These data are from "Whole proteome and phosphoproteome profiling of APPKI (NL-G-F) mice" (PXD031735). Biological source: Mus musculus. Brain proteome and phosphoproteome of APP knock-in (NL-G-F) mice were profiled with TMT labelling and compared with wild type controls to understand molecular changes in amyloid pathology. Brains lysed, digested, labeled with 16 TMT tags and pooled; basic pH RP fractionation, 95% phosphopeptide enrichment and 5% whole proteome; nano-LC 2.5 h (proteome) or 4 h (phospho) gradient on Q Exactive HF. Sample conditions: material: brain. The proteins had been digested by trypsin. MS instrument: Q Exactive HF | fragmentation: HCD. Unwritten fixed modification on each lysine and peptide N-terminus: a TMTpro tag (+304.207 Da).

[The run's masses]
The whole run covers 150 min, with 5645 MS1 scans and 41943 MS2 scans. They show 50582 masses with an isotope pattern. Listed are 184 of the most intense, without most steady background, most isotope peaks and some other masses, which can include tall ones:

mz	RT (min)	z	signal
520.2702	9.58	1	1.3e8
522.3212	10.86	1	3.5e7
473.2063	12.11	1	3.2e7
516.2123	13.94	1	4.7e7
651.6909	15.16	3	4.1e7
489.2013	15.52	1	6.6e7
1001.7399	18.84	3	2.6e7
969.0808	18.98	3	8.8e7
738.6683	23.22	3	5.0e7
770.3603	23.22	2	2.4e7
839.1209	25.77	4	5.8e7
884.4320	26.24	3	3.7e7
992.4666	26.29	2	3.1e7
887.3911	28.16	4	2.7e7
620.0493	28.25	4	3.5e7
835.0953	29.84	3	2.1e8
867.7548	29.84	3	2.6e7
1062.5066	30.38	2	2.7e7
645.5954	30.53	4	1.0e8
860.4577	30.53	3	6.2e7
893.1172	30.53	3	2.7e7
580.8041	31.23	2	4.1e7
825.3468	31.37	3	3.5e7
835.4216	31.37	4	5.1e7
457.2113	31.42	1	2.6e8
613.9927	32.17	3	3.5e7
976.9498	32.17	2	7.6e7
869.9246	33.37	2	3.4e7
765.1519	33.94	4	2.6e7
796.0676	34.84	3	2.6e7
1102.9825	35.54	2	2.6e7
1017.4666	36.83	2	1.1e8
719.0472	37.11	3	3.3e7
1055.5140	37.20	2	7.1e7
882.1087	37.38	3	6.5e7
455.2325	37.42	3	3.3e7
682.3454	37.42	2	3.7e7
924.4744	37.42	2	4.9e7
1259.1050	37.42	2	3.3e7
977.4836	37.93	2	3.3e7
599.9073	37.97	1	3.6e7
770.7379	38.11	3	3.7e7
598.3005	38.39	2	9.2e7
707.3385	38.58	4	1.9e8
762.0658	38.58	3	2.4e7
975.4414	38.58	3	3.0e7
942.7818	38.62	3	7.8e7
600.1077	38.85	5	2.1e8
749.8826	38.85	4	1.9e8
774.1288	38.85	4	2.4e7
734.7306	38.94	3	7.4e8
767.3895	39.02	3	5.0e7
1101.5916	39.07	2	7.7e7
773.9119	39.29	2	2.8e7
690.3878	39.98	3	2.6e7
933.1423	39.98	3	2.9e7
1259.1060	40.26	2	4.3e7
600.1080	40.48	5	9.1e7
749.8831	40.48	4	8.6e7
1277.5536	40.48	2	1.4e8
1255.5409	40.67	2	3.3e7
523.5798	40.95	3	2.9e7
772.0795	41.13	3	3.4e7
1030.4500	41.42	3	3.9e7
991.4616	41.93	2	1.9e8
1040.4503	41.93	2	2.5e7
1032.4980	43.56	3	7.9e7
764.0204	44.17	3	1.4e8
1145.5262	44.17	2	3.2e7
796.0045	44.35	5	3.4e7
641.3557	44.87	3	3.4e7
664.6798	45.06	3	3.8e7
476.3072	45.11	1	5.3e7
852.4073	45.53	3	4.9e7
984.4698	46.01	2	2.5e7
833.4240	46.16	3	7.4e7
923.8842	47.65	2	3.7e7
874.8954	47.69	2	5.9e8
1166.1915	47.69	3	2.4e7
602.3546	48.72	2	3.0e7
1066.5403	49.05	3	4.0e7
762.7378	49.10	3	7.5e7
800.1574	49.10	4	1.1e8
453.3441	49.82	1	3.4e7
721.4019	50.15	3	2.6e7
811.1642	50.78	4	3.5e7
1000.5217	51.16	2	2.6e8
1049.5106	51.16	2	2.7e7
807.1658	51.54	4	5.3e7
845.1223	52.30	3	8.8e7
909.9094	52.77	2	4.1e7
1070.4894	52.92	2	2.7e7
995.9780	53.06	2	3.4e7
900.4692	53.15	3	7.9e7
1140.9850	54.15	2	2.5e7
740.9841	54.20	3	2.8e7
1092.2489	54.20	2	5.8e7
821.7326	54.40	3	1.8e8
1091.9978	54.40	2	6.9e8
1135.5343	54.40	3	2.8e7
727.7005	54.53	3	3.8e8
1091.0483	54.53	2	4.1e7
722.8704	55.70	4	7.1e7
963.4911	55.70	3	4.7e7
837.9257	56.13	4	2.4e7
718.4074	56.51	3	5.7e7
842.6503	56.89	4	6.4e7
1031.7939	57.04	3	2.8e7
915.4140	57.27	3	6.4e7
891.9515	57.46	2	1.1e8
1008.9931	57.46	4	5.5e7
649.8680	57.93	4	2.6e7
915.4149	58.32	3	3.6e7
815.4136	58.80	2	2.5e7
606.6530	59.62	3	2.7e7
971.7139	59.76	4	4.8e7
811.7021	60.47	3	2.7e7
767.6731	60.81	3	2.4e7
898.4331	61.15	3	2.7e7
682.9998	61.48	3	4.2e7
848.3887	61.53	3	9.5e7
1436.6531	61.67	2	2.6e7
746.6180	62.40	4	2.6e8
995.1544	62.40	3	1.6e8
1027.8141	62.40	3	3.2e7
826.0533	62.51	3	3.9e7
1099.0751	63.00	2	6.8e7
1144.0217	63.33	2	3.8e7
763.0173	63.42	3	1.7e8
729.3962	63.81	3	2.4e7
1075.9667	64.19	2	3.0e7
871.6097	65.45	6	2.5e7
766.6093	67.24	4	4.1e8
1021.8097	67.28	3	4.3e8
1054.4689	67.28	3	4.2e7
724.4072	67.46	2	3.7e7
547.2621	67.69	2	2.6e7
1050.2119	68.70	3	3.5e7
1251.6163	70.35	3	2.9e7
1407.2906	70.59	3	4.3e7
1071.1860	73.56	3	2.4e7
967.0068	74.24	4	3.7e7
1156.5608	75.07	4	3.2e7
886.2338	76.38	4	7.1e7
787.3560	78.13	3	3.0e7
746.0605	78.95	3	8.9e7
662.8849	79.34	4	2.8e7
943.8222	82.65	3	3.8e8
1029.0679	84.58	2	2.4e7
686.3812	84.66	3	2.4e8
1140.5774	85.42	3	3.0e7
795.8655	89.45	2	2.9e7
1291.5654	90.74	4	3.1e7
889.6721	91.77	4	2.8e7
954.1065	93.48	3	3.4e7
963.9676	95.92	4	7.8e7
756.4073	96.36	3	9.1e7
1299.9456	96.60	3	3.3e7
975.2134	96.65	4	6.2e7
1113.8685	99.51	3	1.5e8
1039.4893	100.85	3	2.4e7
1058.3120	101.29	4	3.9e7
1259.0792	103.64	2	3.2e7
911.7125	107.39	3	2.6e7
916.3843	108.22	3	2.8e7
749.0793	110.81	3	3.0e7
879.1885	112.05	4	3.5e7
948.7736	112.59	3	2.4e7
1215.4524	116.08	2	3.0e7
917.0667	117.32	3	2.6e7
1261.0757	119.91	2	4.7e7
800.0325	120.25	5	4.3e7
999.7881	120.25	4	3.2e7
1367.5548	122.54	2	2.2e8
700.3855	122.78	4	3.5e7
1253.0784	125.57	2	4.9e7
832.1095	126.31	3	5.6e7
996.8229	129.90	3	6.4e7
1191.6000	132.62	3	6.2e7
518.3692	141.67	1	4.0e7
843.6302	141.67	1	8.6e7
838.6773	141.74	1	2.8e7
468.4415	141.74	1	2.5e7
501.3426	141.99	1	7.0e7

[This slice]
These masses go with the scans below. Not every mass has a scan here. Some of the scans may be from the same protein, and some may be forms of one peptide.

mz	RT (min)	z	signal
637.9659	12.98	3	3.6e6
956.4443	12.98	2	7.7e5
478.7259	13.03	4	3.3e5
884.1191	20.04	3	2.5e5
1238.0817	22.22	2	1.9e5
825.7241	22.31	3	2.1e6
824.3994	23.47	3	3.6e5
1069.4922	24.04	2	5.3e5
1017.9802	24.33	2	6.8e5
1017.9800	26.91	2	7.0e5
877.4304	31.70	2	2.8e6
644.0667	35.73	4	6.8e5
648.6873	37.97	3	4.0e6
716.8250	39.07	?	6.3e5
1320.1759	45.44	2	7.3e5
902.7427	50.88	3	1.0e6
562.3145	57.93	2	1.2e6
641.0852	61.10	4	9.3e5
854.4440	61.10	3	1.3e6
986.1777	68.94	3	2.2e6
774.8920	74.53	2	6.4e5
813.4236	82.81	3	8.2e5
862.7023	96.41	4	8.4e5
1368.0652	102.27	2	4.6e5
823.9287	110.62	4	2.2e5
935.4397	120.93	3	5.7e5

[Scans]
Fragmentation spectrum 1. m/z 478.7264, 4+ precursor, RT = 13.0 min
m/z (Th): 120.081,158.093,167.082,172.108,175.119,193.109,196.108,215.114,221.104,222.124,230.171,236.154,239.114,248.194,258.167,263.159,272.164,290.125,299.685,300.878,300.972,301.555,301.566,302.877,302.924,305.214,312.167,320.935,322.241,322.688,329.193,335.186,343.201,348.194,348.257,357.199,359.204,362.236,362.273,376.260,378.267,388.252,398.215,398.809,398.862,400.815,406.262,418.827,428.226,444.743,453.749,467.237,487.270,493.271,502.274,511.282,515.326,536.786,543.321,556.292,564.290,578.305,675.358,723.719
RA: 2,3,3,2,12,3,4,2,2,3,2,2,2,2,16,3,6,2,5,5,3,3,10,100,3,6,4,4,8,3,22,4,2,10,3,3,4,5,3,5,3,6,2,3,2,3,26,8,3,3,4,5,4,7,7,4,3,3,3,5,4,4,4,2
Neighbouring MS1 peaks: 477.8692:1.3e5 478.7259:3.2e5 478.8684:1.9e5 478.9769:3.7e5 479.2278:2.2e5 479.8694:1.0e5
Fragment ions:
- 175.119: y1 +R
- 329.193: y3 +PG
- 406.262: b1 +T
- 543.321: b2 +H
- 272.164: b2 2+
- 322.688: b3 2+ +T
- 158.093: y1-NH3
- 215.114: y2-NH3
- 312.167: y3-NH3
- 398.215: y4-H3PO4
- 453.749: y9-H3PO4 2+
- 502.274: y10-H3PO4 2+
- 263.159: b2-H2O 2+
- 357.199: b4-H3PO4 2+
- 378.267: a1
- 515.326: a2
- 305.214: intact tag
Shortlist:
#1 THTS[Phospho]PPRAPSS[Phospho]PGR, probability 85%
#2 THTS[Phospho]PPRAPS[Phospho]SPGR, probability 10%
#3 THT[Phospho]SPPRAPSS[Phospho]PGR, probability 5%
The site of the modification is ambiguous.
Source protein: Hepatic and glial cell adhesion molecule (Hepacam, Q640R3)

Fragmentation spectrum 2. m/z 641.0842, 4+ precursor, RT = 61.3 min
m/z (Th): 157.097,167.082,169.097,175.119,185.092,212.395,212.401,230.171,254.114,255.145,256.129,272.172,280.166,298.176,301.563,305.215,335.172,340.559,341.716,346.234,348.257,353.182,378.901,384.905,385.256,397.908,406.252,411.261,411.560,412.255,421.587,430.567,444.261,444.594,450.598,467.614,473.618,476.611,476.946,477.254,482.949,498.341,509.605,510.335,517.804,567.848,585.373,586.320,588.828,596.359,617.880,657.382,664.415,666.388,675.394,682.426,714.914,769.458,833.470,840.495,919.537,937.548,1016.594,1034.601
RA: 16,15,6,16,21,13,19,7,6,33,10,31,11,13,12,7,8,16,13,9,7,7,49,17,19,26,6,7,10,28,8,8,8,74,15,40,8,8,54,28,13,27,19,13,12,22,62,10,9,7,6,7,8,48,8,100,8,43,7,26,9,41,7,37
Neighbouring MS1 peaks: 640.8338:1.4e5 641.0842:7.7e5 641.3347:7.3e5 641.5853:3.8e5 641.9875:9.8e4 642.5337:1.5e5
Fragment ions:
- 175.119: y1 +R
- 272.172: y2 +P
- 385.256: y3 +I
- 498.341: y4 +I
- 585.373: y5 +S
- 682.426: y6 +P
- 341.716: y6 2+
- 769.458: y7 +S
- 840.495: y8 +A
- 937.548: y9 +P
- 1034.601: y10 +P
- 517.804: y10 2+
- 411.560: b5 3+
- 430.567: b6 3+ +G
- 255.145: y2-NH3
- 664.415: y6-H2O
- 919.537: y9-H2O
- 1016.594: y10-H2O
- 510.335: b4-H3PO4 2+
- 567.848: b5-H3PO4 2+
- 596.359: b6-H3PO4 2+
- 157.097: int. SP-CO
- 167.082: int. SP-H2O
- 169.097: int. PA
- 185.092: int. SP
- 256.129: int. PAS
- 280.166: int. PSI-H2O
- 298.176: int. PSI
- 353.182: int. PPAS
- 411.261: int. PSII
- 305.215: intact tag
Shortlist:
#1 RKGS[Phospho]DGAS[Phospho]PPASPSIIPR, probability 99%
Source protein: Mitogen-activated protein kinase kinase kinase 10 (Map3k10, Q66L42)

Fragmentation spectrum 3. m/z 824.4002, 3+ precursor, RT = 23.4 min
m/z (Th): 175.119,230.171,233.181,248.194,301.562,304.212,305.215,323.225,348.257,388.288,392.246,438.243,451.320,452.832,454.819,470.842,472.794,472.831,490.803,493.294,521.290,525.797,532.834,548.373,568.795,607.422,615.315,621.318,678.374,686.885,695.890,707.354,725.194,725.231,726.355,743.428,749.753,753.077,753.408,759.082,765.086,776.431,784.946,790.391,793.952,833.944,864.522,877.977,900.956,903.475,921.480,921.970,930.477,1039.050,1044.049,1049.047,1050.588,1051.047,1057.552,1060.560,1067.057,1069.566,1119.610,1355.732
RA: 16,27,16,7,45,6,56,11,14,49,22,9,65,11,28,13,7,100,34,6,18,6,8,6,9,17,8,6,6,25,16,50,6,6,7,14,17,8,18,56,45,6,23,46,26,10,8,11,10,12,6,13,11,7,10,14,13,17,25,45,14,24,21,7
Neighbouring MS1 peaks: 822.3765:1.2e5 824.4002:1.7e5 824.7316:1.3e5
Fragment ions:
- 451.320: y1 +K
- 607.422: y2 +R
- 304.212: y2 2+
- 864.522: y4 +QE
- 1050.588: y6 +GE
- 525.797: y6 2+
- 392.246: b1 +S
- 521.290: b2 +E
- 707.354: b4 +AD
- 1119.610: y7-H3PO4
- 686.885: y9-H3PO4 2+
- 743.428: y10-H3PO4 2+
- 790.391: b5-H3PO4
- 903.475: b6-H3PO4
- 493.294: a2
- 305.215: intact tag
Shortlist:
#1 SEADT[Phospho]LPRS[Phospho]GEQERK, probability 99%
Source protein: Hepatic and glial cell adhesion molecule (Hepacam, Q640R3)

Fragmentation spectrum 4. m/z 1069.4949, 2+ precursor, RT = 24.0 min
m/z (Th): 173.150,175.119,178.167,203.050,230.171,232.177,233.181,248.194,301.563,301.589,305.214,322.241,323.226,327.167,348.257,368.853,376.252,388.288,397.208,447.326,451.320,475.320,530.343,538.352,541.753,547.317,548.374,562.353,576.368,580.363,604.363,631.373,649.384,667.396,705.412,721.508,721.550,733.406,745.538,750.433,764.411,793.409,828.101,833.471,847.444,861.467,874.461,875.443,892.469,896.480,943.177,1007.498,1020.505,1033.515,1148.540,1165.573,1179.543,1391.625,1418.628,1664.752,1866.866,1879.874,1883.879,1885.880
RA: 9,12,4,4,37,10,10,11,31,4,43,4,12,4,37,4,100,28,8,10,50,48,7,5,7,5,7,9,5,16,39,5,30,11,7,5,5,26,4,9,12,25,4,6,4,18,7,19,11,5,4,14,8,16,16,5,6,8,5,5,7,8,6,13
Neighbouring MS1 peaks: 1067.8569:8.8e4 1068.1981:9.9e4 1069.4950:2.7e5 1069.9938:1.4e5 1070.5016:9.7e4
Fragment ions:
- 451.320: y1 +K
- 580.363: y2 +E
- 376.252: b1 +A
- 475.320: b2 +V
- 604.363: b3 +E
- 733.406: b4 +E
- 861.467: b5 +Q
- 1033.515: b7 +GD
- 1148.540: b8 +D
- 1391.625: b10 +QD
- 562.353: y2-H2O
- 649.384: y3-H3PO4
- 764.411: y4-H3PO4
- 892.469: y5-H3PO4
- 1007.498: y6-H3PO4
- 1179.543: y8-H3PO4
- 1664.752: y12-H3PO4
- 348.257: a1
- 447.326: a2
- 576.368: a3
- 705.412: a4
- 833.471: a5
- 1020.505: p-H3PO4 2+
- 305.214: intact tag
Shortlist:
#1 AVEEQGDDQDS[Phospho]EK, probability 99%
Source protein: Heterogeneous nuclear ribonucleoprotein U-like protein 2 (Hnrnpul2, Q00PI9)

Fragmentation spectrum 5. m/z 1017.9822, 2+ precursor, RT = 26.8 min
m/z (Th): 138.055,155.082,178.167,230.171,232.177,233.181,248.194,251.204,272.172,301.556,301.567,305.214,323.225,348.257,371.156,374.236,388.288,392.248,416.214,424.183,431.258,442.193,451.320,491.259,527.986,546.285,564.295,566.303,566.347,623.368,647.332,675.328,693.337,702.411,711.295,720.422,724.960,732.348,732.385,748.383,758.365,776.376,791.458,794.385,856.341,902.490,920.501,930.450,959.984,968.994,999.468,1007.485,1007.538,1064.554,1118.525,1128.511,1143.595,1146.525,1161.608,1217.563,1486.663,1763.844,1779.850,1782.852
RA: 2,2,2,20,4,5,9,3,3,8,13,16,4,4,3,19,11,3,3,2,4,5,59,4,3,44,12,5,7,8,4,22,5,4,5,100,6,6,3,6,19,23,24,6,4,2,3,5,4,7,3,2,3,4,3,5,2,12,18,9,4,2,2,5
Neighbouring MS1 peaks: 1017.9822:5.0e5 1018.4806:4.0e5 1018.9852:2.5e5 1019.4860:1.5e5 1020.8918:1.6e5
Fragment ions:
- 451.320: y1 +K
- 566.347: y2 +D
- 623.368: y3 +G
- 720.422: y4 +P
- 791.458: y5 +A
- 920.501: y6 +E
- 1007.538: y7 +S
- 1064.554: y8 +G
- 1161.608: y9 +P
- 392.248: b1 +S
- 564.295: b3 +GD
- 693.337: b4 +E
- 702.411: y4-H2O
- 902.490: y6-H2O
- 1143.595: y9-H2O
- 431.258: b2-H2O
- 546.285: b3-H2O
- 675.328: b4-H2O
- 776.376: b5-H3PO4
- 856.341: b5-H2O
- 930.450: b7-H3PO4
- 1146.525: b9-H3PO4
- 1217.563: b10-H3PO4
- 1486.663: b13-H3PO4
- 968.994: p-H3PO4 2+
- 155.082: int. PG
- 371.156: int. PGSE
- 442.193: int. PGSEA
- 305.214: intact tag
Shortlist:
#1 SGDET[Phospho]PGSEAPGDK, probability 70%
#2 S[Phospho]GDETPGSEAPGDK, probability 30%
The site of the modification is ambiguous.
Source protein: Heterogeneous nuclear ribonucleoprotein U-like protein 2 (Hnrnpul2, Q00PI9)

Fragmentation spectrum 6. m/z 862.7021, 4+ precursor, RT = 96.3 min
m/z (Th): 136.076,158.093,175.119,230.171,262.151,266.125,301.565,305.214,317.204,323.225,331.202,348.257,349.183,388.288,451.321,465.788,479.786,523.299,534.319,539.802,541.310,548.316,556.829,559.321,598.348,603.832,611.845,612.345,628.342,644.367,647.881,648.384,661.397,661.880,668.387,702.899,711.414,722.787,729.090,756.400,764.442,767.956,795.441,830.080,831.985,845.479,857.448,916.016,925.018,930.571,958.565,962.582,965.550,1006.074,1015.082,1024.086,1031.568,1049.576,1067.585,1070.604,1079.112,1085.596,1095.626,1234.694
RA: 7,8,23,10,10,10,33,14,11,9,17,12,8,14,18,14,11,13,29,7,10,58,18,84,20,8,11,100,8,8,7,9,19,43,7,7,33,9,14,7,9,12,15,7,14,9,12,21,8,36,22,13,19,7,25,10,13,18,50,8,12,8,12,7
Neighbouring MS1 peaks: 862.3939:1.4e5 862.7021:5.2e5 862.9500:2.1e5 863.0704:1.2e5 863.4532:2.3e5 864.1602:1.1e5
Fragment ions:
- 175.119: y1 +R
- 262.151: y2 +S
- 349.183: y3 +S
- 559.321: y5 +PL
- 661.397: b3 +RAE
- 331.202: b3 2+
- 845.479: b5 +PS
- 958.565: b6 +L
- 479.786: b6 2+
- 1095.626: b7 +H
- 548.316: b7 2+
- 612.345: b8 2+ +Q
- 661.880: b9 2+ +V
- 711.414: b10 2+ +V
- 767.956: b11 2+ +L
- 831.985: b12 2+ +Q
- 668.387: b15 3+ +PSR
- 158.093: y1-NH3
- 541.310: y5-H2O
- 628.342: y6-H3PO4
- 756.400: y7-H3PO4
- 857.448: y8-H3PO4
- 1067.585: y10-H3PO4
- 644.367: b3-NH3
- 539.802: b7-NH3 2+
- 603.832: b8-NH3 2+
- 702.899: b10-NH3 2+
- 930.571: a6
- 266.125: int. HQ
- 305.214: intact tag
Shortlist:
#1 RAEPSLHQVVLQPSRLS[Phospho]PLTQS[Phospho]PLSSR, probability 80%
#2 RAEPSLHQVVLQPS[Phospho]RLSPLTQS[Phospho]PLSSR, probability 15%
The site of the modification is ambiguous.
Source protein: Protein turtle homolog B (Igsf9b, E9PZ19)

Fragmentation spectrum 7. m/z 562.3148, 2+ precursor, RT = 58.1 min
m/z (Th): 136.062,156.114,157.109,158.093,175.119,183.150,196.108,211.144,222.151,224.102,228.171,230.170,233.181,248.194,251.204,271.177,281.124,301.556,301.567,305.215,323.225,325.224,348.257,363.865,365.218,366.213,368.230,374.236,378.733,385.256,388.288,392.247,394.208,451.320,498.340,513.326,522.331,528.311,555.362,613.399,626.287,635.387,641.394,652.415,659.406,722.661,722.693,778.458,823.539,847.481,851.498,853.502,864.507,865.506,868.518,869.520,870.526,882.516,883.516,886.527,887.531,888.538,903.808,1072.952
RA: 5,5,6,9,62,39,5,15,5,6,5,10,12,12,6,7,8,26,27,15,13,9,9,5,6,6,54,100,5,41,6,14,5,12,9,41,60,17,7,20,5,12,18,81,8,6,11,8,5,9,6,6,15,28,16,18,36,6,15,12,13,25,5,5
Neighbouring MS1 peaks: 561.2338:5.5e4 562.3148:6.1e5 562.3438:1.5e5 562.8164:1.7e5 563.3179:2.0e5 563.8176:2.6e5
Fragment ions:
- 175.119: y1 +R
- 385.256: y3 +PI
- 498.340: y4 +L
- 555.362: y5 +G
- 652.415: y6 +P
- 626.287: b3 +S[Phospho]PG
- 157.109: y1-H2O
- 158.093: y1-NH3
- 271.177: y2-NH3
- 368.230: y3-NH3
- 635.387: y6-NH3
- 528.311: b3-H3PO4
- 641.394: b4-H3PO4
- 513.326: p-H3PO4 2+
- 365.218: int. PGLP
- 305.215: intact tag
Shortlist:
#1 S[Phospho]PGLPIR, probability 50%
#2 S[Phospho]PGLPLR, probability 50%
These differ only by I and L, which have the same mass.
Source protein: Hepatic and glial cell adhesion molecule (Hepacam, Q640R3) (or a close relative)

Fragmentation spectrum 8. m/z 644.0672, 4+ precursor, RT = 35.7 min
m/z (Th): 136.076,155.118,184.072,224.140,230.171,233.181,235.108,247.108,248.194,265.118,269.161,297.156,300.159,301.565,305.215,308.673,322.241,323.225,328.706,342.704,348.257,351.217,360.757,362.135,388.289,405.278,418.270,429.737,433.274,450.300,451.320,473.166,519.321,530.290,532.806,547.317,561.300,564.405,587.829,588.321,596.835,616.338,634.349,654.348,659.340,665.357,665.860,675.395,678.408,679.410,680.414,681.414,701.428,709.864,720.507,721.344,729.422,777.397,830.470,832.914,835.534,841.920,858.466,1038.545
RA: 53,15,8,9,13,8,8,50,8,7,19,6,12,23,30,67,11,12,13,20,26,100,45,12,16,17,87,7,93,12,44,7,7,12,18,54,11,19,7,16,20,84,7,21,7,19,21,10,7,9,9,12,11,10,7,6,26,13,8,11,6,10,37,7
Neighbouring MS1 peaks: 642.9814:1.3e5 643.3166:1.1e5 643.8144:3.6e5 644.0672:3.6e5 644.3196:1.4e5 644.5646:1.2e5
Fragment ions:
- 451.320: y1 +K
- 564.405: y2 +L
- 720.507: y3 +R
- 360.757: y3 2+
- 835.534: y4 +D
- 418.270: y4 2+
- 532.806: y6 2+ +ND
- 596.835: y7 2+ +Q
- 654.348: y8 2+ +D
- 433.274: b1 +Q
- 547.317: b2 +N
- 587.829: y7-H2O 2+
- 588.321: y7-NH3 2+
- 530.290: b2-NH3
- 616.338: b3-H3PO4
- 729.422: b4-H3PO4
- 858.466: b5-H3PO4
- 405.278: a1
- 519.321: a2
- 473.166: int. DQND
- 136.076: imm. Y
- 305.215: intact tag
Shortlist:
#1 QNS[Phospho]LEYM[Oxidation]DQNDDRLK, probability 90%
Source protein: Hepatic and glial cell adhesion molecule (Hepacam, Q640R3)

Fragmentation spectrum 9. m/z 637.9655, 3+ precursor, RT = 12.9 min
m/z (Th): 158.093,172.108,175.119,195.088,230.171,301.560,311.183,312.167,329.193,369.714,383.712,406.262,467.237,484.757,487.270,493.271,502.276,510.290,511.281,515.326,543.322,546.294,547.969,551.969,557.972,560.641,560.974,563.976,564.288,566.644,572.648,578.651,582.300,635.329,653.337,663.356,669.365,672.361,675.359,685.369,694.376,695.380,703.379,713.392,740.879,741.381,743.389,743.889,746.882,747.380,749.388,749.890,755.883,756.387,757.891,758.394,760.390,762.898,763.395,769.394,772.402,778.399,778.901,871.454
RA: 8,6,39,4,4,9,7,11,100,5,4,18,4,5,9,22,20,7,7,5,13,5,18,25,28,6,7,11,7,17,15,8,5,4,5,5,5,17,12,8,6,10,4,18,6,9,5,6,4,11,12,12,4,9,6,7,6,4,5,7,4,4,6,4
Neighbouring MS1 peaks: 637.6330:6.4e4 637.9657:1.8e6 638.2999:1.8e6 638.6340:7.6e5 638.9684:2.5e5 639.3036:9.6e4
The same neutral mass as scan 1, in a different charge state and at about the same time. Recurring here: scan 1's b1, b2, y1 and y3.
Fragment ions:
- 175.119: y1 +R
- 329.193: y3 +PG
- 406.262: b1 +T
- 543.322: b2 +H
- 158.093: y1-NH3
- 311.183: y3-H2O
- 312.167: y3-NH3
- 582.300: y6-H3PO4
- 653.337: y7-H3PO4
- 502.276: y10-H3PO4 2+
- 713.392: b4-H3PO4
- 515.326: a2
Shortlist:
#1 THTS[Phospho]PPRAPSS[Phospho]PGR, probability 80%
#2 THT[Phospho]SPPRAPSS[Phospho]PGR, probability 15%
The site of the modification is ambiguous.
Source protein: Hepatic and glial cell adhesion molecule (Hepacam, Q640R3)

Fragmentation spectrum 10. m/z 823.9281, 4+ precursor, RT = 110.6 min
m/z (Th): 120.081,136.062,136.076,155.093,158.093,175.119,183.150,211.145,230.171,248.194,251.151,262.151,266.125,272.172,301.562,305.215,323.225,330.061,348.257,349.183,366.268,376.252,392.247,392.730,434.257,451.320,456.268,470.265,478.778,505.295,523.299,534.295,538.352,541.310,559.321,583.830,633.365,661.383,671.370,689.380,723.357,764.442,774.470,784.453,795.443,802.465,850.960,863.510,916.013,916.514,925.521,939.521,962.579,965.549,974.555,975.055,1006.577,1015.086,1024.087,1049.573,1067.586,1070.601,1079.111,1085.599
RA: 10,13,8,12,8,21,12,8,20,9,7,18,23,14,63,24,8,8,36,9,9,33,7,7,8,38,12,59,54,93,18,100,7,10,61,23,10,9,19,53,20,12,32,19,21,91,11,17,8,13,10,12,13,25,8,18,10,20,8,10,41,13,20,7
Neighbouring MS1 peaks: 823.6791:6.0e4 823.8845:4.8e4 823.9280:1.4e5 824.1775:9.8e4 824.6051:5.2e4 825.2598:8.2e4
Fragment ions:
- 175.119: y1 +R
- 262.151: y2 +S
- 349.183: y3 +S
- 559.321: y5 +PL
- 376.252: b1 +A
- 505.295: b2 +E
- 689.380: b4 +PS
- 802.465: b5 +L
- 939.521: b6 +H
- 470.265: b6 2+
- 1067.586: b7 +Q
- 534.295: b7 2+
- 583.830: b8 2+ +V
- 633.365: b9 2+ +V
- 158.093: y1-NH3
- 541.310: y5-H2O
- 671.370: b4-H2O
- 784.453: b5-H2O
- 1049.573: b7-H2O
- 1015.086: b16-H3PO4 2+
- 348.257: a1
- 661.383: a4
- 774.470: a5
- 183.150: int. PL-CO
- 211.145: int. PL
- 251.151: int. LH
- 266.125: int. HQ
- 305.215: intact tag
Shortlist:
#1 AEPSLHQVVLQPSRLS[Phospho]PLTQS[Phospho]PLSSR at M+1, probability 40%
#2 AEPSLHQVVLQPSRLSPLT[Phospho]QS[Phospho]PLSSR at M+1, probability 25%
#3 AEPSLHQVVLQPS[Phospho]RLS[Phospho]PLTQSPLSSR at M+1, probability 15%
#4 AEPSLHQVVLQPS[Phospho]RLSPLTQS[Phospho]PLSSR at M+1, probability 10%
The site of the modification is ambiguous.
Source protein: Protein turtle homolog B (Igsf9b, E9PZ19)

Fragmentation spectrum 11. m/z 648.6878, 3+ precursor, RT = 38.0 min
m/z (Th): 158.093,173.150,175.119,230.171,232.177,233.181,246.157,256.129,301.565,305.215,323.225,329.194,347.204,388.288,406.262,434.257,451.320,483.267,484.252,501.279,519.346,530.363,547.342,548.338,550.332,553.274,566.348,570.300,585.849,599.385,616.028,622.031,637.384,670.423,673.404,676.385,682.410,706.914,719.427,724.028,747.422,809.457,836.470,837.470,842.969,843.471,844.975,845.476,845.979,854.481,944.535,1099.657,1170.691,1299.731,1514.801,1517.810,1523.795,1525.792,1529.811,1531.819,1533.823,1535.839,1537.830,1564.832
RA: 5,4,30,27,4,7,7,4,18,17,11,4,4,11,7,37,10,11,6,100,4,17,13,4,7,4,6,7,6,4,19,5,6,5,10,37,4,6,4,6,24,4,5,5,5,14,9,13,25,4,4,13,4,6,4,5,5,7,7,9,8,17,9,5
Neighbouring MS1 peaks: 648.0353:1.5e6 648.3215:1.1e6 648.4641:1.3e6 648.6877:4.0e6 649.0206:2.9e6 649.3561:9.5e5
Fragment ions:
- 175.119: y1 +R
- 246.157: y2 +A
- 347.204: y3 +T
- 501.279: y5 +PG
- 434.257: b1 +E
- 547.342: b2 +I
- 676.385: b3 +E
- 747.422: b4 +A
- 158.093: y1-NH3
- 329.194: y3-H2O
- 483.267: y5-H2O
- 484.252: y5-NH3
- 570.300: y6-H3PO4
- 1099.657: y8-H3PO4
- 550.332: y8-H3PO4 2+
- 1170.691: y9-H3PO4
- 585.849: y9-H3PO4 2+
- 1299.731: y10-H3PO4
- 706.914: y11-H3PO4 2+
- 673.404: b7-H3PO4 2+
- 1523.795: b8-NH3
- 406.262: a1
- 519.346: a2
- 719.427: a4
- 616.028: p-H3PO4 3+
- 256.129: int. PGT
- 530.363: int. PK
- 305.215: intact tag
Shortlist:
#1 EIEAPKS[Phospho]PGTAR, probability 99%
Source protein: Synaptojanin-1 (Synj1, Q8CHC4)

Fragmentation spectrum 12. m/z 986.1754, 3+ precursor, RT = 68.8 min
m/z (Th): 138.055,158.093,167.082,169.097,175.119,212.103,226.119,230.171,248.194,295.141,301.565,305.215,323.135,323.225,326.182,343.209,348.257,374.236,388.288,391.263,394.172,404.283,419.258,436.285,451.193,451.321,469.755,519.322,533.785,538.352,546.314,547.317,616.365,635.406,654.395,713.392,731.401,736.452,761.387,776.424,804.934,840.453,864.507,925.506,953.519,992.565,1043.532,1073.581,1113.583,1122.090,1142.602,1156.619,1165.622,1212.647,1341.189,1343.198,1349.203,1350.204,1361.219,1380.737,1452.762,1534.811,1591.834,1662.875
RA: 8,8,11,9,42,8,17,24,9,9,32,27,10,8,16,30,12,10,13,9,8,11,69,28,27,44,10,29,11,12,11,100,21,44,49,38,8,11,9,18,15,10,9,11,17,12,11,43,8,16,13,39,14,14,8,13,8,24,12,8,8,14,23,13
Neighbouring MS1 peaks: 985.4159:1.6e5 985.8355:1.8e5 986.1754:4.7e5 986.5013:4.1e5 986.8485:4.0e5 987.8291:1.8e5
Fragment ions:
- 175.119: y1 +R
- 343.209: y3 +PA
- 654.395: y6 +PTI
- 776.424: y16 2+
- 804.934: y17 2+ +G
- 840.453: y18 2+ +A
- 925.506: y20 2+ +GL
- 1073.581: y23 2+ +PQA
- 419.258: b1 +N
- 547.317: b2 +Q
- 158.093: y1-NH3
- 326.182: y3-NH3
- 864.507: y8-NH3
- 992.565: y10-NH3
- 1212.647: y12-NH3
- 1380.737: y14-NH3
- 1534.811: y16-NH3
- 1591.834: y17-NH3
- 1662.875: y18-NH3
- 1156.619: y25-H3PO4 2+
- 713.392: b4-H3PO4
- 391.263: a1
- 519.322: a2
- 953.519: p-H3PO4 3+
- 169.097: int. PA
- 212.103: int. GPG
- 226.119: int. QP
- 305.215: intact tag
Shortlist:
#1 NQPS[Phospho]PQAGLAGPGPAGYGAARPTIPAR, probability 90%
Source protein: Synaptojanin-1 (Synj1, Q8CHC4)

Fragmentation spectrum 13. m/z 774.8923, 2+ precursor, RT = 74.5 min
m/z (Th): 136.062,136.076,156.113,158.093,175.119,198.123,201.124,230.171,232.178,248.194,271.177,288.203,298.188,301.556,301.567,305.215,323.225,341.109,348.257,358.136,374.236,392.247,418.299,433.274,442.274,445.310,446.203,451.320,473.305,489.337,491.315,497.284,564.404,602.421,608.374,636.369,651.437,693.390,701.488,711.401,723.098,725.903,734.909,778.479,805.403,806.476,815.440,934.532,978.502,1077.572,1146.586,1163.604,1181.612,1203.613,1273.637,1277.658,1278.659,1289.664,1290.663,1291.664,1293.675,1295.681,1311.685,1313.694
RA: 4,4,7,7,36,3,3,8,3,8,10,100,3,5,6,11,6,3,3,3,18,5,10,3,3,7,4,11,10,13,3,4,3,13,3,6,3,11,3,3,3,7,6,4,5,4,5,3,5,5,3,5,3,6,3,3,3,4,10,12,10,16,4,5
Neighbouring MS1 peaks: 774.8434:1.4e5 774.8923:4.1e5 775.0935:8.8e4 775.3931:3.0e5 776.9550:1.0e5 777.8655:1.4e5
Fragment ions:
- 175.119: y1 +R
- 288.203: y2 +I
- 815.440: y7
- 978.502: y8 +Y
- 1077.572: y9 +V
- 158.093: y1-NH3
- 271.177: y2-NH3
- 473.305: b2-H3PO4
- 636.369: b3-H3PO4
- 693.390: b4-H3PO4
- 806.476: b5-H3PO4
- 934.532: b6-H3PO4
- 1163.604: b8-H3PO4
- 725.903: p-H3PO4 2+
- 358.136: int. QND
- 136.076: imm. Y
- 305.215: intact tag
Shortlist:
#1 S[Phospho]VYGLQNDIR, probability 99%
Source protein: Regulator of G-protein signaling 7 (Rgs7, O54829)

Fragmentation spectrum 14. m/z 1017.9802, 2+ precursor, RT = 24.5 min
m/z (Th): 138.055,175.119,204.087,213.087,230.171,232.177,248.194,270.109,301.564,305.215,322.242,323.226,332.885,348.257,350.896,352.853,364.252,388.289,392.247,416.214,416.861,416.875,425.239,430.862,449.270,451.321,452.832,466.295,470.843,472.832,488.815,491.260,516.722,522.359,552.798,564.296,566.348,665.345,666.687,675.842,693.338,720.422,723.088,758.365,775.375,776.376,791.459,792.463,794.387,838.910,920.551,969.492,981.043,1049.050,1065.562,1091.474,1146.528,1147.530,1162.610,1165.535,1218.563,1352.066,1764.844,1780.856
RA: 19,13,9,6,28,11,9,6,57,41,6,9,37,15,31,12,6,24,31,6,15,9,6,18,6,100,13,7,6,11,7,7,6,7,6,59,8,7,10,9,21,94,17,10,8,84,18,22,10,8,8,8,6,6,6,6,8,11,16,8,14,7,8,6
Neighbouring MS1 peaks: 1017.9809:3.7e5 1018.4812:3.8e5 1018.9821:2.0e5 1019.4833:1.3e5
Fragment ions:
- 451.321: y1 +K
- 566.348: y2 +D
- 720.422: y4 +PG
- 791.459: y5 +A
- 392.247: b1 +S
- 449.270: b2 +G
- 564.296: b3 +D
- 693.338: b4 +E
- 794.387: b5 +T
- 776.376: b5-H2O
- 1146.528: b9-H3PO4
- 364.252: a1
- 665.345: a4
- 270.109: int. PGD
- 305.215: intact tag
Shortlist:
#1 SGDETPGS[Phospho]EAPGDK, probability 70%
#2 SGDET[Phospho]PGSEAPGDK, probability 25%
The site of the modification is ambiguous.
Source protein: Heterogeneous nuclear ribonucleoprotein U-like protein 2 (Hnrnpul2, Q00PI9)

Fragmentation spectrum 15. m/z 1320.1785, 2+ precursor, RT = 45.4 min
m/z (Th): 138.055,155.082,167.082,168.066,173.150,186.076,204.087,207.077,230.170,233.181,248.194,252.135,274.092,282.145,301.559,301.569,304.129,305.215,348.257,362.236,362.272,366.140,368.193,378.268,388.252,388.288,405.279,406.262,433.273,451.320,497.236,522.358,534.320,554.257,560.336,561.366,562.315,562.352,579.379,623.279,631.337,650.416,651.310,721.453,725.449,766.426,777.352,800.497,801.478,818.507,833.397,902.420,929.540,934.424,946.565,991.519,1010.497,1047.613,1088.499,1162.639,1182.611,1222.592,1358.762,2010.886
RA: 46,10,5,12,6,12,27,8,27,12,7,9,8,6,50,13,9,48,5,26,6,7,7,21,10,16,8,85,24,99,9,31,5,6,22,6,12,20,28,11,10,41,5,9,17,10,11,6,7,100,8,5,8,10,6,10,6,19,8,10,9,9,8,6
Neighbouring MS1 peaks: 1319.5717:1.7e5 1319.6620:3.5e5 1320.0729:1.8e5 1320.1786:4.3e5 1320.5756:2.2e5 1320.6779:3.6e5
Fragment ions:
- 451.320: y1 +K
- 579.379: y2 +Q
- 650.416: y3 +A
- 721.453: y4 +A
- 818.507: y5 +P
- 946.565: y6 +Q
- 1047.613: y7 +T
- 1162.639: y8 +D
- 1358.762: y10 +PV
- 406.262: b1 +T
- 560.336: b3 +PG
- 561.366: y2-H2O
- 562.352: y2-NH3
- 801.478: y5-NH3
- 929.540: y6-NH3
- 1182.611: b10-H3PO4
- 378.268: a1
- 155.082: int. PG
- 252.135: int. PGP
- 282.145: int. PPS
- 368.193: int. QPAA
- 497.236: int. PPSSQ
- 554.257: int. PPSSQG
- 305.215: intact tag
Shortlist:
#1 TPGPPSSQGS[Phospho]PVDTQPAAQK at M+1, probability 50%
#2 TPGPPS[Phospho]SQGSPVDTQPAAQK at M+1, probability 30%
#3 TPGPPSS[Phospho]QGSPVDTQPAAQK at M+1, probability 20%
The site of the modification is ambiguous.
Source protein: Synaptojanin-1 (Synj1, Q8CHC4)

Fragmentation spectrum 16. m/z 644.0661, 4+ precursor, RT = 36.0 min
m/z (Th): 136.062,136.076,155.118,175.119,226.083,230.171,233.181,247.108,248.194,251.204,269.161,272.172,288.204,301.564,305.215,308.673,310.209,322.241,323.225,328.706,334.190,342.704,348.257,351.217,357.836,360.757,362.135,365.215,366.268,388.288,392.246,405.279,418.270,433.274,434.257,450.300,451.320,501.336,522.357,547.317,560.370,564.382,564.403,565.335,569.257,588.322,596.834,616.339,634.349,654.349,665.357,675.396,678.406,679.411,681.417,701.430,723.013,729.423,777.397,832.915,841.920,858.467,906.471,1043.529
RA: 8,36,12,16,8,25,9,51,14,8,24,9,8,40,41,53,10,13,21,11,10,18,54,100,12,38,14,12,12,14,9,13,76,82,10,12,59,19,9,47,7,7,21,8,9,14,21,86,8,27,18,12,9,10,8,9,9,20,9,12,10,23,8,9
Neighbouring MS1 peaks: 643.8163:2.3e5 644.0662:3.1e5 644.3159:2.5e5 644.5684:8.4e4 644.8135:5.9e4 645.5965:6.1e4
Same precursor as scan 8 and at about the same time. The peaks in common include that scan's b1, b2, y1, y2, y3 2+, y4 2+, y7 2+ and y8 2+.
Fragment ions:
- 451.320: y1 +K
- 564.403: y2 +L
- 360.757: y3 2+ +R
- 418.270: y4 2+ +D
- 596.834: y7 2+ +QND
- 654.349: y8 2+ +D
- 433.274: b1 +Q
- 547.317: b2 +N
- 588.322: y7-NH3 2+
- 616.339: b3-H3PO4
- 729.423: b4-H3PO4
- 858.467: b5-H3PO4
- 405.279: a1
- 136.076: imm. Y
- 305.215: intact tag
Shortlist:
#1 QNS[Phospho]LEYM[Oxidation]DQNDDRLK, probability 90%
Source protein: Hepatic and glial cell adhesion molecule (Hepacam, Q640R3)

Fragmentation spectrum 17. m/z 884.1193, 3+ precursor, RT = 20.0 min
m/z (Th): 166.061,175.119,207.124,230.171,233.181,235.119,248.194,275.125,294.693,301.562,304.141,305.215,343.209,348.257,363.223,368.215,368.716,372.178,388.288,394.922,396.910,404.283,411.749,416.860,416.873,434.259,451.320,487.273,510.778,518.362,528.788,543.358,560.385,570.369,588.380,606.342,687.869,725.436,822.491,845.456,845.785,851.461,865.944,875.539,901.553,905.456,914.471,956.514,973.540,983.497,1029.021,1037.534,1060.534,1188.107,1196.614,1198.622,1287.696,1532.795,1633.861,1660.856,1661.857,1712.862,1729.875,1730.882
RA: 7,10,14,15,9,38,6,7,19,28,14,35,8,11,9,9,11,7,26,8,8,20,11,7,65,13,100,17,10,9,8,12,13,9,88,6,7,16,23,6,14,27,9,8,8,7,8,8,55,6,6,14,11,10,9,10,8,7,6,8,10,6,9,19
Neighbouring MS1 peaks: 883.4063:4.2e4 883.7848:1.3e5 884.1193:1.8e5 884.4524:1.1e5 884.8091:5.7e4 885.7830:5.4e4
Fragment ions:
- 451.320: y1 +K
- 588.380: y2 +H
- 294.693: y2 2+
- 725.436: y3 +H
- 363.223: y3 2+
- 822.491: y4 +P
- 411.749: y4 2+
- 404.283: b1 +V
- 560.385: b2 +R
- 973.540: b6
- 487.273: b6 2+
- 1287.696: b9 +LSN
- 687.869: b10 2+ +S
- 1532.795: b12 +TG
- 1660.856: b13 +Q
- 570.369: y2-H2O
- 543.358: b2-NH3
- 956.514: b6-NH3
- 1729.875: b14-H3PO4
- 207.124: int. PH-CO
- 235.119: int. PH
- 275.125: int. HH
- 372.178: int. PHH
- 305.215: intact tag
- 1661.857: b13 13C
- 1730.882: b14-H3PO4 13C
Shortlist:
#1 VRPNSDLSNSTGQS[Phospho]PHHK at M+1, probability 95%
Source protein: MAP/microtubule affinity-regulating kinase 3 (Mark3, Q03141)

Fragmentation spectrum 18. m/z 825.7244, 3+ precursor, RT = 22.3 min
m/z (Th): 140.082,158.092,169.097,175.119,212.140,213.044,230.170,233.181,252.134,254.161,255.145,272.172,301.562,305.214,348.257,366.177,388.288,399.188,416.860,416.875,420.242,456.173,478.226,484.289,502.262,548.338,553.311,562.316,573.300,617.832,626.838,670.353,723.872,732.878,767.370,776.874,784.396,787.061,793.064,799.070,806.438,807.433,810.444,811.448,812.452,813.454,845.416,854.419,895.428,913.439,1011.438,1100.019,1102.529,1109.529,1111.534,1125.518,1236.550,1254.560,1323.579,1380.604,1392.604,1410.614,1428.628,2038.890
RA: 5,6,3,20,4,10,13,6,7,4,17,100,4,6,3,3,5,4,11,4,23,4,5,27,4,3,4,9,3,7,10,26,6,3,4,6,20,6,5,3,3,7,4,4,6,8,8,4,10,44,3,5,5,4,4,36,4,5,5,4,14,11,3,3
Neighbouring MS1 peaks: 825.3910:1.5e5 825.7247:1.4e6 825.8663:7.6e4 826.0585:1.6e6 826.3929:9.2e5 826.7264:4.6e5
Fragment ions:
- 175.119: y1 +R
- 272.172: y2 +P
- 502.262: y4 +TE
- 573.300: y5 +A
- 670.353: y6 +P
- 784.396: y7 +N
- 913.439: y8 +E
- 1125.518: y10 +PD
- 1254.560: y11 +E
- 420.242: b1 +D
- 484.289: b3 2+ +KD
- 158.092: y1-NH3
- 254.161: y2-H2O
- 255.145: y2-NH3
- 767.370: y7-NH3
- 895.428: y8-H2O
- 1011.438: y9-NH3
- 1236.550: y11-H2O
- 1323.579: y12-H3PO4
- 1410.614: y13-H3PO4
- 2038.890: y15-NH3
- 562.316: b5-H3PO4 2+
- 626.838: b6-H3PO4 2+
- 732.878: b8-H3PO4 2+
- 854.419: b10-H3PO4 2+
- 793.064: p-H3PO4 3+
- 169.097: int. PA
- 399.188: int. PATE
- 456.173: int. PDEN
- 548.338: int. KD
- 305.214: intact tag
Shortlist:
#1 DKDSS[Phospho]EPDENPATEPR, probability 85%
#2 DKDS[Phospho]SEPDENPATEPR, probability 10%
The site of the modification is ambiguous.
Source protein: Hepatic and glial cell adhesion molecule (Hepacam, Q640R3)

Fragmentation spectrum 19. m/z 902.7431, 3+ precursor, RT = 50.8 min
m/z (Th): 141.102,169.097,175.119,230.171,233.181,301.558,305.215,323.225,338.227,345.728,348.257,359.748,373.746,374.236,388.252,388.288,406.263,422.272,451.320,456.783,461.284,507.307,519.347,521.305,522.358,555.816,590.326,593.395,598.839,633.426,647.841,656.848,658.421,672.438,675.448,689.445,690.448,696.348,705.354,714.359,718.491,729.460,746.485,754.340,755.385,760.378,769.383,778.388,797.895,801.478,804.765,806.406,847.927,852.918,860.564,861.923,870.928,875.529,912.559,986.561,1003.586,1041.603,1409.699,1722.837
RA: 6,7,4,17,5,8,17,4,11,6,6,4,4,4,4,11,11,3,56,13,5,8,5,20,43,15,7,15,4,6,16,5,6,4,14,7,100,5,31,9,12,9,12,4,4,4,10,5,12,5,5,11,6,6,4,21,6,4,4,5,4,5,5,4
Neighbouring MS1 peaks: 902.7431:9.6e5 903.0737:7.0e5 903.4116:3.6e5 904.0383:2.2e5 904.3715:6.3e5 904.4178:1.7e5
Fragment ions:
- 451.320: y1 +K
- 522.358: y2 +A
- 593.395: y3 +A
- 690.448: y4 +P
- 345.728: y4 2+
- 875.529: y6 +GQ
- 1003.586: y7 +Q
- 406.263: b1 +T
- 519.347: b2 +L
- 675.448: b3 +R
- 338.227: b3 2+
- 746.485: b4 +A
- 373.746: b4 2+
- 422.272: b5 2+ +P
- 672.438: y4-H2O
- 801.478: y5-NH3
- 986.561: y7-NH3
- 658.421: b3-NH3
- 729.460: b4-NH3
- 912.559: b6-H3PO4
- 456.783: b6-H3PO4 2+
- 1041.603: b7-H3PO4
- 521.305: b7-H3PO4 2+
- 718.491: a4
- 141.102: int. AP-CO
- 169.097: int. AP
- 305.215: intact tag
Shortlist:
#1 TLRAPS[Phospho]ES[Phospho]S[Phospho]DDQGQPAAK, probability 99%
Source protein: Protein turtle homolog B (Igsf9b, E9PZ19)

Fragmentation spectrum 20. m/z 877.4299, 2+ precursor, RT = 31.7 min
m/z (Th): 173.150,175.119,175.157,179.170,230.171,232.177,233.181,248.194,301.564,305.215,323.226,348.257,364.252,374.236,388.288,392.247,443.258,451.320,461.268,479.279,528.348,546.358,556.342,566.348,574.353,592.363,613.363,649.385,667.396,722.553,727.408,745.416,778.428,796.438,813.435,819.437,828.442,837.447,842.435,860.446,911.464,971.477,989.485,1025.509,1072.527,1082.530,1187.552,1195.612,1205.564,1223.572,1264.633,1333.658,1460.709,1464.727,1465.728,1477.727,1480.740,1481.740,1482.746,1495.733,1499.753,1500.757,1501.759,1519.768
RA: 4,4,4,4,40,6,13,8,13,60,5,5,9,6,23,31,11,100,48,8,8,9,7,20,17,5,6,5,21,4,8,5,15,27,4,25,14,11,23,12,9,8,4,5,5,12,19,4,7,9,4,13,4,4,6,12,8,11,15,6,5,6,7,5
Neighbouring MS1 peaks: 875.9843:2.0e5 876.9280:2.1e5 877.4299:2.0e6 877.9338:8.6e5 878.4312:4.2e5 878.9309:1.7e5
Fragment ions:
- 451.320: y1 +K
- 566.348: y2 +D
- 667.396: y3 +T
- 796.438: y4 +E
- 911.464: y5 +D
- 1025.509: y6 +N
- 1082.530: y7 +G
- 1195.612: y8 +L
- 392.247: b1 +S
- 649.385: y3-H2O
- 778.428: y4-H2O
- 1264.633: y9-H3PO4
- 461.268: b2-H3PO4
- 574.353: b3-H3PO4
- 745.416: b5-H3PO4
- 860.446: b6-H3PO4
- 989.485: b7-H3PO4
- 1205.564: b9-H3PO4
- 364.252: a1
- 828.442: p-H3PO4 2+
- 305.215: intact tag
Shortlist:
#1 SS[Phospho]LGNDETDK, probability 98%
Source protein: Protein cordon-bleu (Cobl, Q5NBX1)

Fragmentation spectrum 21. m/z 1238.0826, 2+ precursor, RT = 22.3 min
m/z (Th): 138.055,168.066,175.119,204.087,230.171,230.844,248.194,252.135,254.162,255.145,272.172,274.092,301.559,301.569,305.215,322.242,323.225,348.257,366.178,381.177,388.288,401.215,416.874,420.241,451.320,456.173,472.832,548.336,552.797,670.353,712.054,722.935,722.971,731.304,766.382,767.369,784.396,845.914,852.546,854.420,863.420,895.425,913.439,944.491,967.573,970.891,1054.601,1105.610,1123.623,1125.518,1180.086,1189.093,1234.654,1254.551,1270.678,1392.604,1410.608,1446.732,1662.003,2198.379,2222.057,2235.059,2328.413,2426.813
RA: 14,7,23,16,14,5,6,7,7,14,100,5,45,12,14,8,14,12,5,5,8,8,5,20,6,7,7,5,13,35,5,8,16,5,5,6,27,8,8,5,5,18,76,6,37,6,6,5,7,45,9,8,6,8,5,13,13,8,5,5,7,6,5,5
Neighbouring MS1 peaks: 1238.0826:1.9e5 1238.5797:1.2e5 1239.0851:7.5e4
Same neutral mass as scan 18, in a different charge state and at about the same time. Shared peaks include scan 18's b1, y1, y2, y6, y7, y8, y10 and y11.
Fragment ions:
- 175.119: y1 +R
- 272.172: y2 +P
- 401.215: y3 +E
- 670.353: y6 +PAT
- 784.396: y7 +N
- 913.439: y8 +E
- 1125.518: y10 +PD
- 1254.551: y11 +E
- 420.241: b1 +D
- 852.546: b2 +K
- 967.573: b3 +D
- 1054.601: b4 +S
- 254.162: y2-H2O
- 255.145: y2-NH3
- 766.382: y7-H2O
- 767.369: y7-NH3
- 895.425: y8-H2O
- 1410.608: y13-H3PO4
- 1123.623: b5-H3PO4
- 854.420: b10-H3PO4 2+
- 1189.093: p-H3PO4 2+
- 456.173: int. PDEN
- 548.336: int. KD
- 305.215: intact tag
Shortlist:
#1 DKDSS[Phospho]EPDENPATEPR, probability 95%
Source protein: Hepatic and glial cell adhesion molecule (Hepacam, Q640R3)

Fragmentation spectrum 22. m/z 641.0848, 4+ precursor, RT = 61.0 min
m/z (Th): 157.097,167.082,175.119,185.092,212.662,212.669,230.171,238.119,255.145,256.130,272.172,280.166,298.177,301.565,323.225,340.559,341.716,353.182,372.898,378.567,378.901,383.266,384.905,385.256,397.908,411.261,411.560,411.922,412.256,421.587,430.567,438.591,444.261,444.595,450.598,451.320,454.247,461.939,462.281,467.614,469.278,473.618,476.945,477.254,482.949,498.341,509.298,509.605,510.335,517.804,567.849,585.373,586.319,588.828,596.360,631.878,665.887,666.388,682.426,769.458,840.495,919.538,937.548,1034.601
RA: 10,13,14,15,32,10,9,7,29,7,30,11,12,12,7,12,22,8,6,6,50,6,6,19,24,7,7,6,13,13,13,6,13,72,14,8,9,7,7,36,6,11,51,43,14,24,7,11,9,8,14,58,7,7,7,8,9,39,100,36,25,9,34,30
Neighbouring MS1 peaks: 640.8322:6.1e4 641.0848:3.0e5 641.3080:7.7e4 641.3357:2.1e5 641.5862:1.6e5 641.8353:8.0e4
Same precursor as scan 2 and at about the same time. Shared peaks include that scan's y5, y6, y6 2+, y7, y8, y9, y10 and y10 2+.
Fragment ions:
- 175.119: y1 +R
- 272.172: y2 +P
- 385.256: y3 +I
- 498.341: y4 +I
- 585.373: y5 +S
- 682.426: y6 +P
- 341.716: y6 2+
- 769.458: y7 +S
- 840.495: y8 +A
- 937.548: y9 +P
- 469.278: y9 2+
- 1034.601: y10 +P
- 517.804: y10 2+
- 411.560: b5 3+
- 430.567: b6 3+ +G
- 454.247: b7 3+ +A
- 255.145: y2-NH3
- 919.538: y9-H2O
- 510.335: b4-H3PO4 2+
- 567.849: b5-H3PO4 2+
- 596.360: b6-H3PO4 2+
- 631.878: b7-H3PO4 2+
- 157.097: int. SP-CO
- 167.082: int. SP-H2O
- 185.092: int. SP
- 238.119: int. PAS-H2O
- 256.130: int. PAS
- 280.166: int. PSI-H2O
- 298.177: int. PSI
- 353.182: int. PPAS
- 411.261: int. PSII
Shortlist:
#1 RKGS[Phospho]DGAS[Phospho]PPASPSIIPR, probability 99%
Source protein: Mitogen-activated protein kinase kinase kinase 10 (Map3k10, Q66L42)

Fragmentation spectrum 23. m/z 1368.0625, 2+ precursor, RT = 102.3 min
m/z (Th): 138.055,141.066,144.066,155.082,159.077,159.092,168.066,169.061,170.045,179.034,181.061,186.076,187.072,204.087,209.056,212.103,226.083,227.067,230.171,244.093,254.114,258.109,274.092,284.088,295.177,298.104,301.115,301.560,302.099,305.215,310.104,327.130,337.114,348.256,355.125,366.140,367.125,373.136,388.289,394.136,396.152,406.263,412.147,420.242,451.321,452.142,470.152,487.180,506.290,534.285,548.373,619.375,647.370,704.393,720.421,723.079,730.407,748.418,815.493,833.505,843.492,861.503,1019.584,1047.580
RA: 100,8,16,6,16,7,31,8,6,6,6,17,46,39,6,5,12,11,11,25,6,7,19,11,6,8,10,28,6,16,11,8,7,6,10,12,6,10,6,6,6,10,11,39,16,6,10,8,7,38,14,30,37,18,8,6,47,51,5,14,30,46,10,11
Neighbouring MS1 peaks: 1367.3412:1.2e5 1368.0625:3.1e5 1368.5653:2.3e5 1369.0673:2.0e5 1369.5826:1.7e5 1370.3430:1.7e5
Fragment ions:
- 420.242: b1 +D
- 534.285: b2 +N
- 647.370: b3 +L
- 748.418: b4 +T
- 861.503: b5 +L
- 1047.580: b6 +W
- 244.093: y2-H2O
- 301.115: y3-H2O
- 302.099: y3-NH3
- 487.180: y5-H2O
- 730.407: b4-H2O
- 843.492: b5-H2O
- 506.290: a2
- 619.375: a3
- 720.421: a4
- 833.505: a5
- 1019.584: a6
- 258.109: int. AGE
- 373.136: int. EGDA
- 159.092: imm. W
- 305.215: intact tag
Shortlist:
#1 DNLTLWT[Phospho]SENQGDEGDAGEGEN, probability 70%
#2 DNLTLWTS[Phospho]ENQGDEGDAGEGEN, probability 20%
The site of the modification is ambiguous.
Source protein: 14-3-3 protein beta/alpha (Ywhab, Q9CQV8)

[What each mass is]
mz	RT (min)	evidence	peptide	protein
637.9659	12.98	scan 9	THTS[Phospho]PPRAPSS[Phospho]PGR (site uncertain)	Hepacam
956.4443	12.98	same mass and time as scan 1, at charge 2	THTS[Phospho]PPRAPSS[Phospho]PGR (site uncertain)	Hepacam
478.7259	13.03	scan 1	THTS[Phospho]PPRAPSS[Phospho]PGR (site uncertain)	Hepacam
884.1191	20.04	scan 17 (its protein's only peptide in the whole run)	VRPNSDLSNSTGQS[Phospho]PHHK at M+1	Mark3 (rests on one peptide)
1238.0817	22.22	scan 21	DKDSS[Phospho]EPDENPATEPR	Hepacam
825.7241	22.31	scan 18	DKDSS[Phospho]EPDENPATEPR (site uncertain)	Hepacam
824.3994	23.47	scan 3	SEADT[Phospho]LPRS[Phospho]GEQERK	Hepacam
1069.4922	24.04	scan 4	AVEEQGDDQDS[Phospho]EK	Hnrnpul2
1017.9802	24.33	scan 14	SGDETPGS[Phospho]EAPGDK (site uncertain)	Hnrnpul2
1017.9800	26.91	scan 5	SGDET[Phospho]PGSEAPGDK (site uncertain)	Hnrnpul2
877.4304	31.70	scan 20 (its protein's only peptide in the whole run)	SS[Phospho]LGNDETDK	Cobl (rests on one peptide)
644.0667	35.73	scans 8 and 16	QNS[Phospho]LEYM[Oxidation]DQNDDRLK	Hepacam
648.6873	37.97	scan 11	EIEAPKS[Phospho]PGTAR	Synj1
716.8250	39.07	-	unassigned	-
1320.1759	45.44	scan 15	TPGPPSSQGS[Phospho]PVDTQPAAQK at M+1 (site uncertain)	Synj1
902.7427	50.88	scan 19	TLRAPS[Phospho]ES[Phospho]S[Phospho]DDQGQPAAK	Igsf9b
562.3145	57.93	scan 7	S[Phospho]PGLPIR (I or L uncertain)	Hepacam (or a close relative)
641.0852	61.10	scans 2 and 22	RKGS[Phospho]DGAS[Phospho]PPASPSIIPR	Map3k10
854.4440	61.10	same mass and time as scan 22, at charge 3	RKGS[Phospho]DGAS[Phospho]PPASPSIIPR	Map3k10
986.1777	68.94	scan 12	NQPS[Phospho]PQAGLAGPGPAGYGAARPTIPAR	Synj1
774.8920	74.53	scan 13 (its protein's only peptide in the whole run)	S[Phospho]VYGLQNDIR	Rgs7 (rests on one peptide)
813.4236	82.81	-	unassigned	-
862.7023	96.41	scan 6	RAEPSLHQVVLQPSRLS[Phospho]PLTQS[Phospho]PLSSR (site uncertain)	Igsf9b
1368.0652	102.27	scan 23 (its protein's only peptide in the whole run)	DNLTLWT[Phospho]SENQGDEGDAGEGEN (site uncertain)	Ywhab (rests on one peptide)
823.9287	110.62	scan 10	AEPSLHQVVLQPSRLS[Phospho]PLTQS[Phospho]PLSSR at M+1 (site uncertain)	Igsf9b
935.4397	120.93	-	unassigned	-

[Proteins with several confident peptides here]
- Scans 1, 3, 7, 8, 9, 16, 18 and 21: 5 peptides of Hepatic and glial cell adhesion molecule (Hepacam, Q640R3). These scans cover residues 278-307, 317-332, 352-358 and 376-389 of its 418 residues. 1 of the peptides could also come from a close relative.
- Scans 4, 5 and 14: 2 peptides of Heterogeneous nuclear ribonucleoprotein U-like protein 2 (Hnrnpul2, Q00PI9). These scans cover residues 159-185 of its 745 residues.
- Scans 6, 10 and 19: 3 peptides of Protein turtle homolog B (Igsf9b, E9PZ19). These scans cover residues 789-806 and 1186-1212 of its 1328 residues.
- Scans 11, 12 and 15: 3 peptides of Synaptojanin-1 (Synj1, Q8CHC4). These scans cover residues 1075-1094, 1154-1165 and 1172-1198 of its 1574 residues.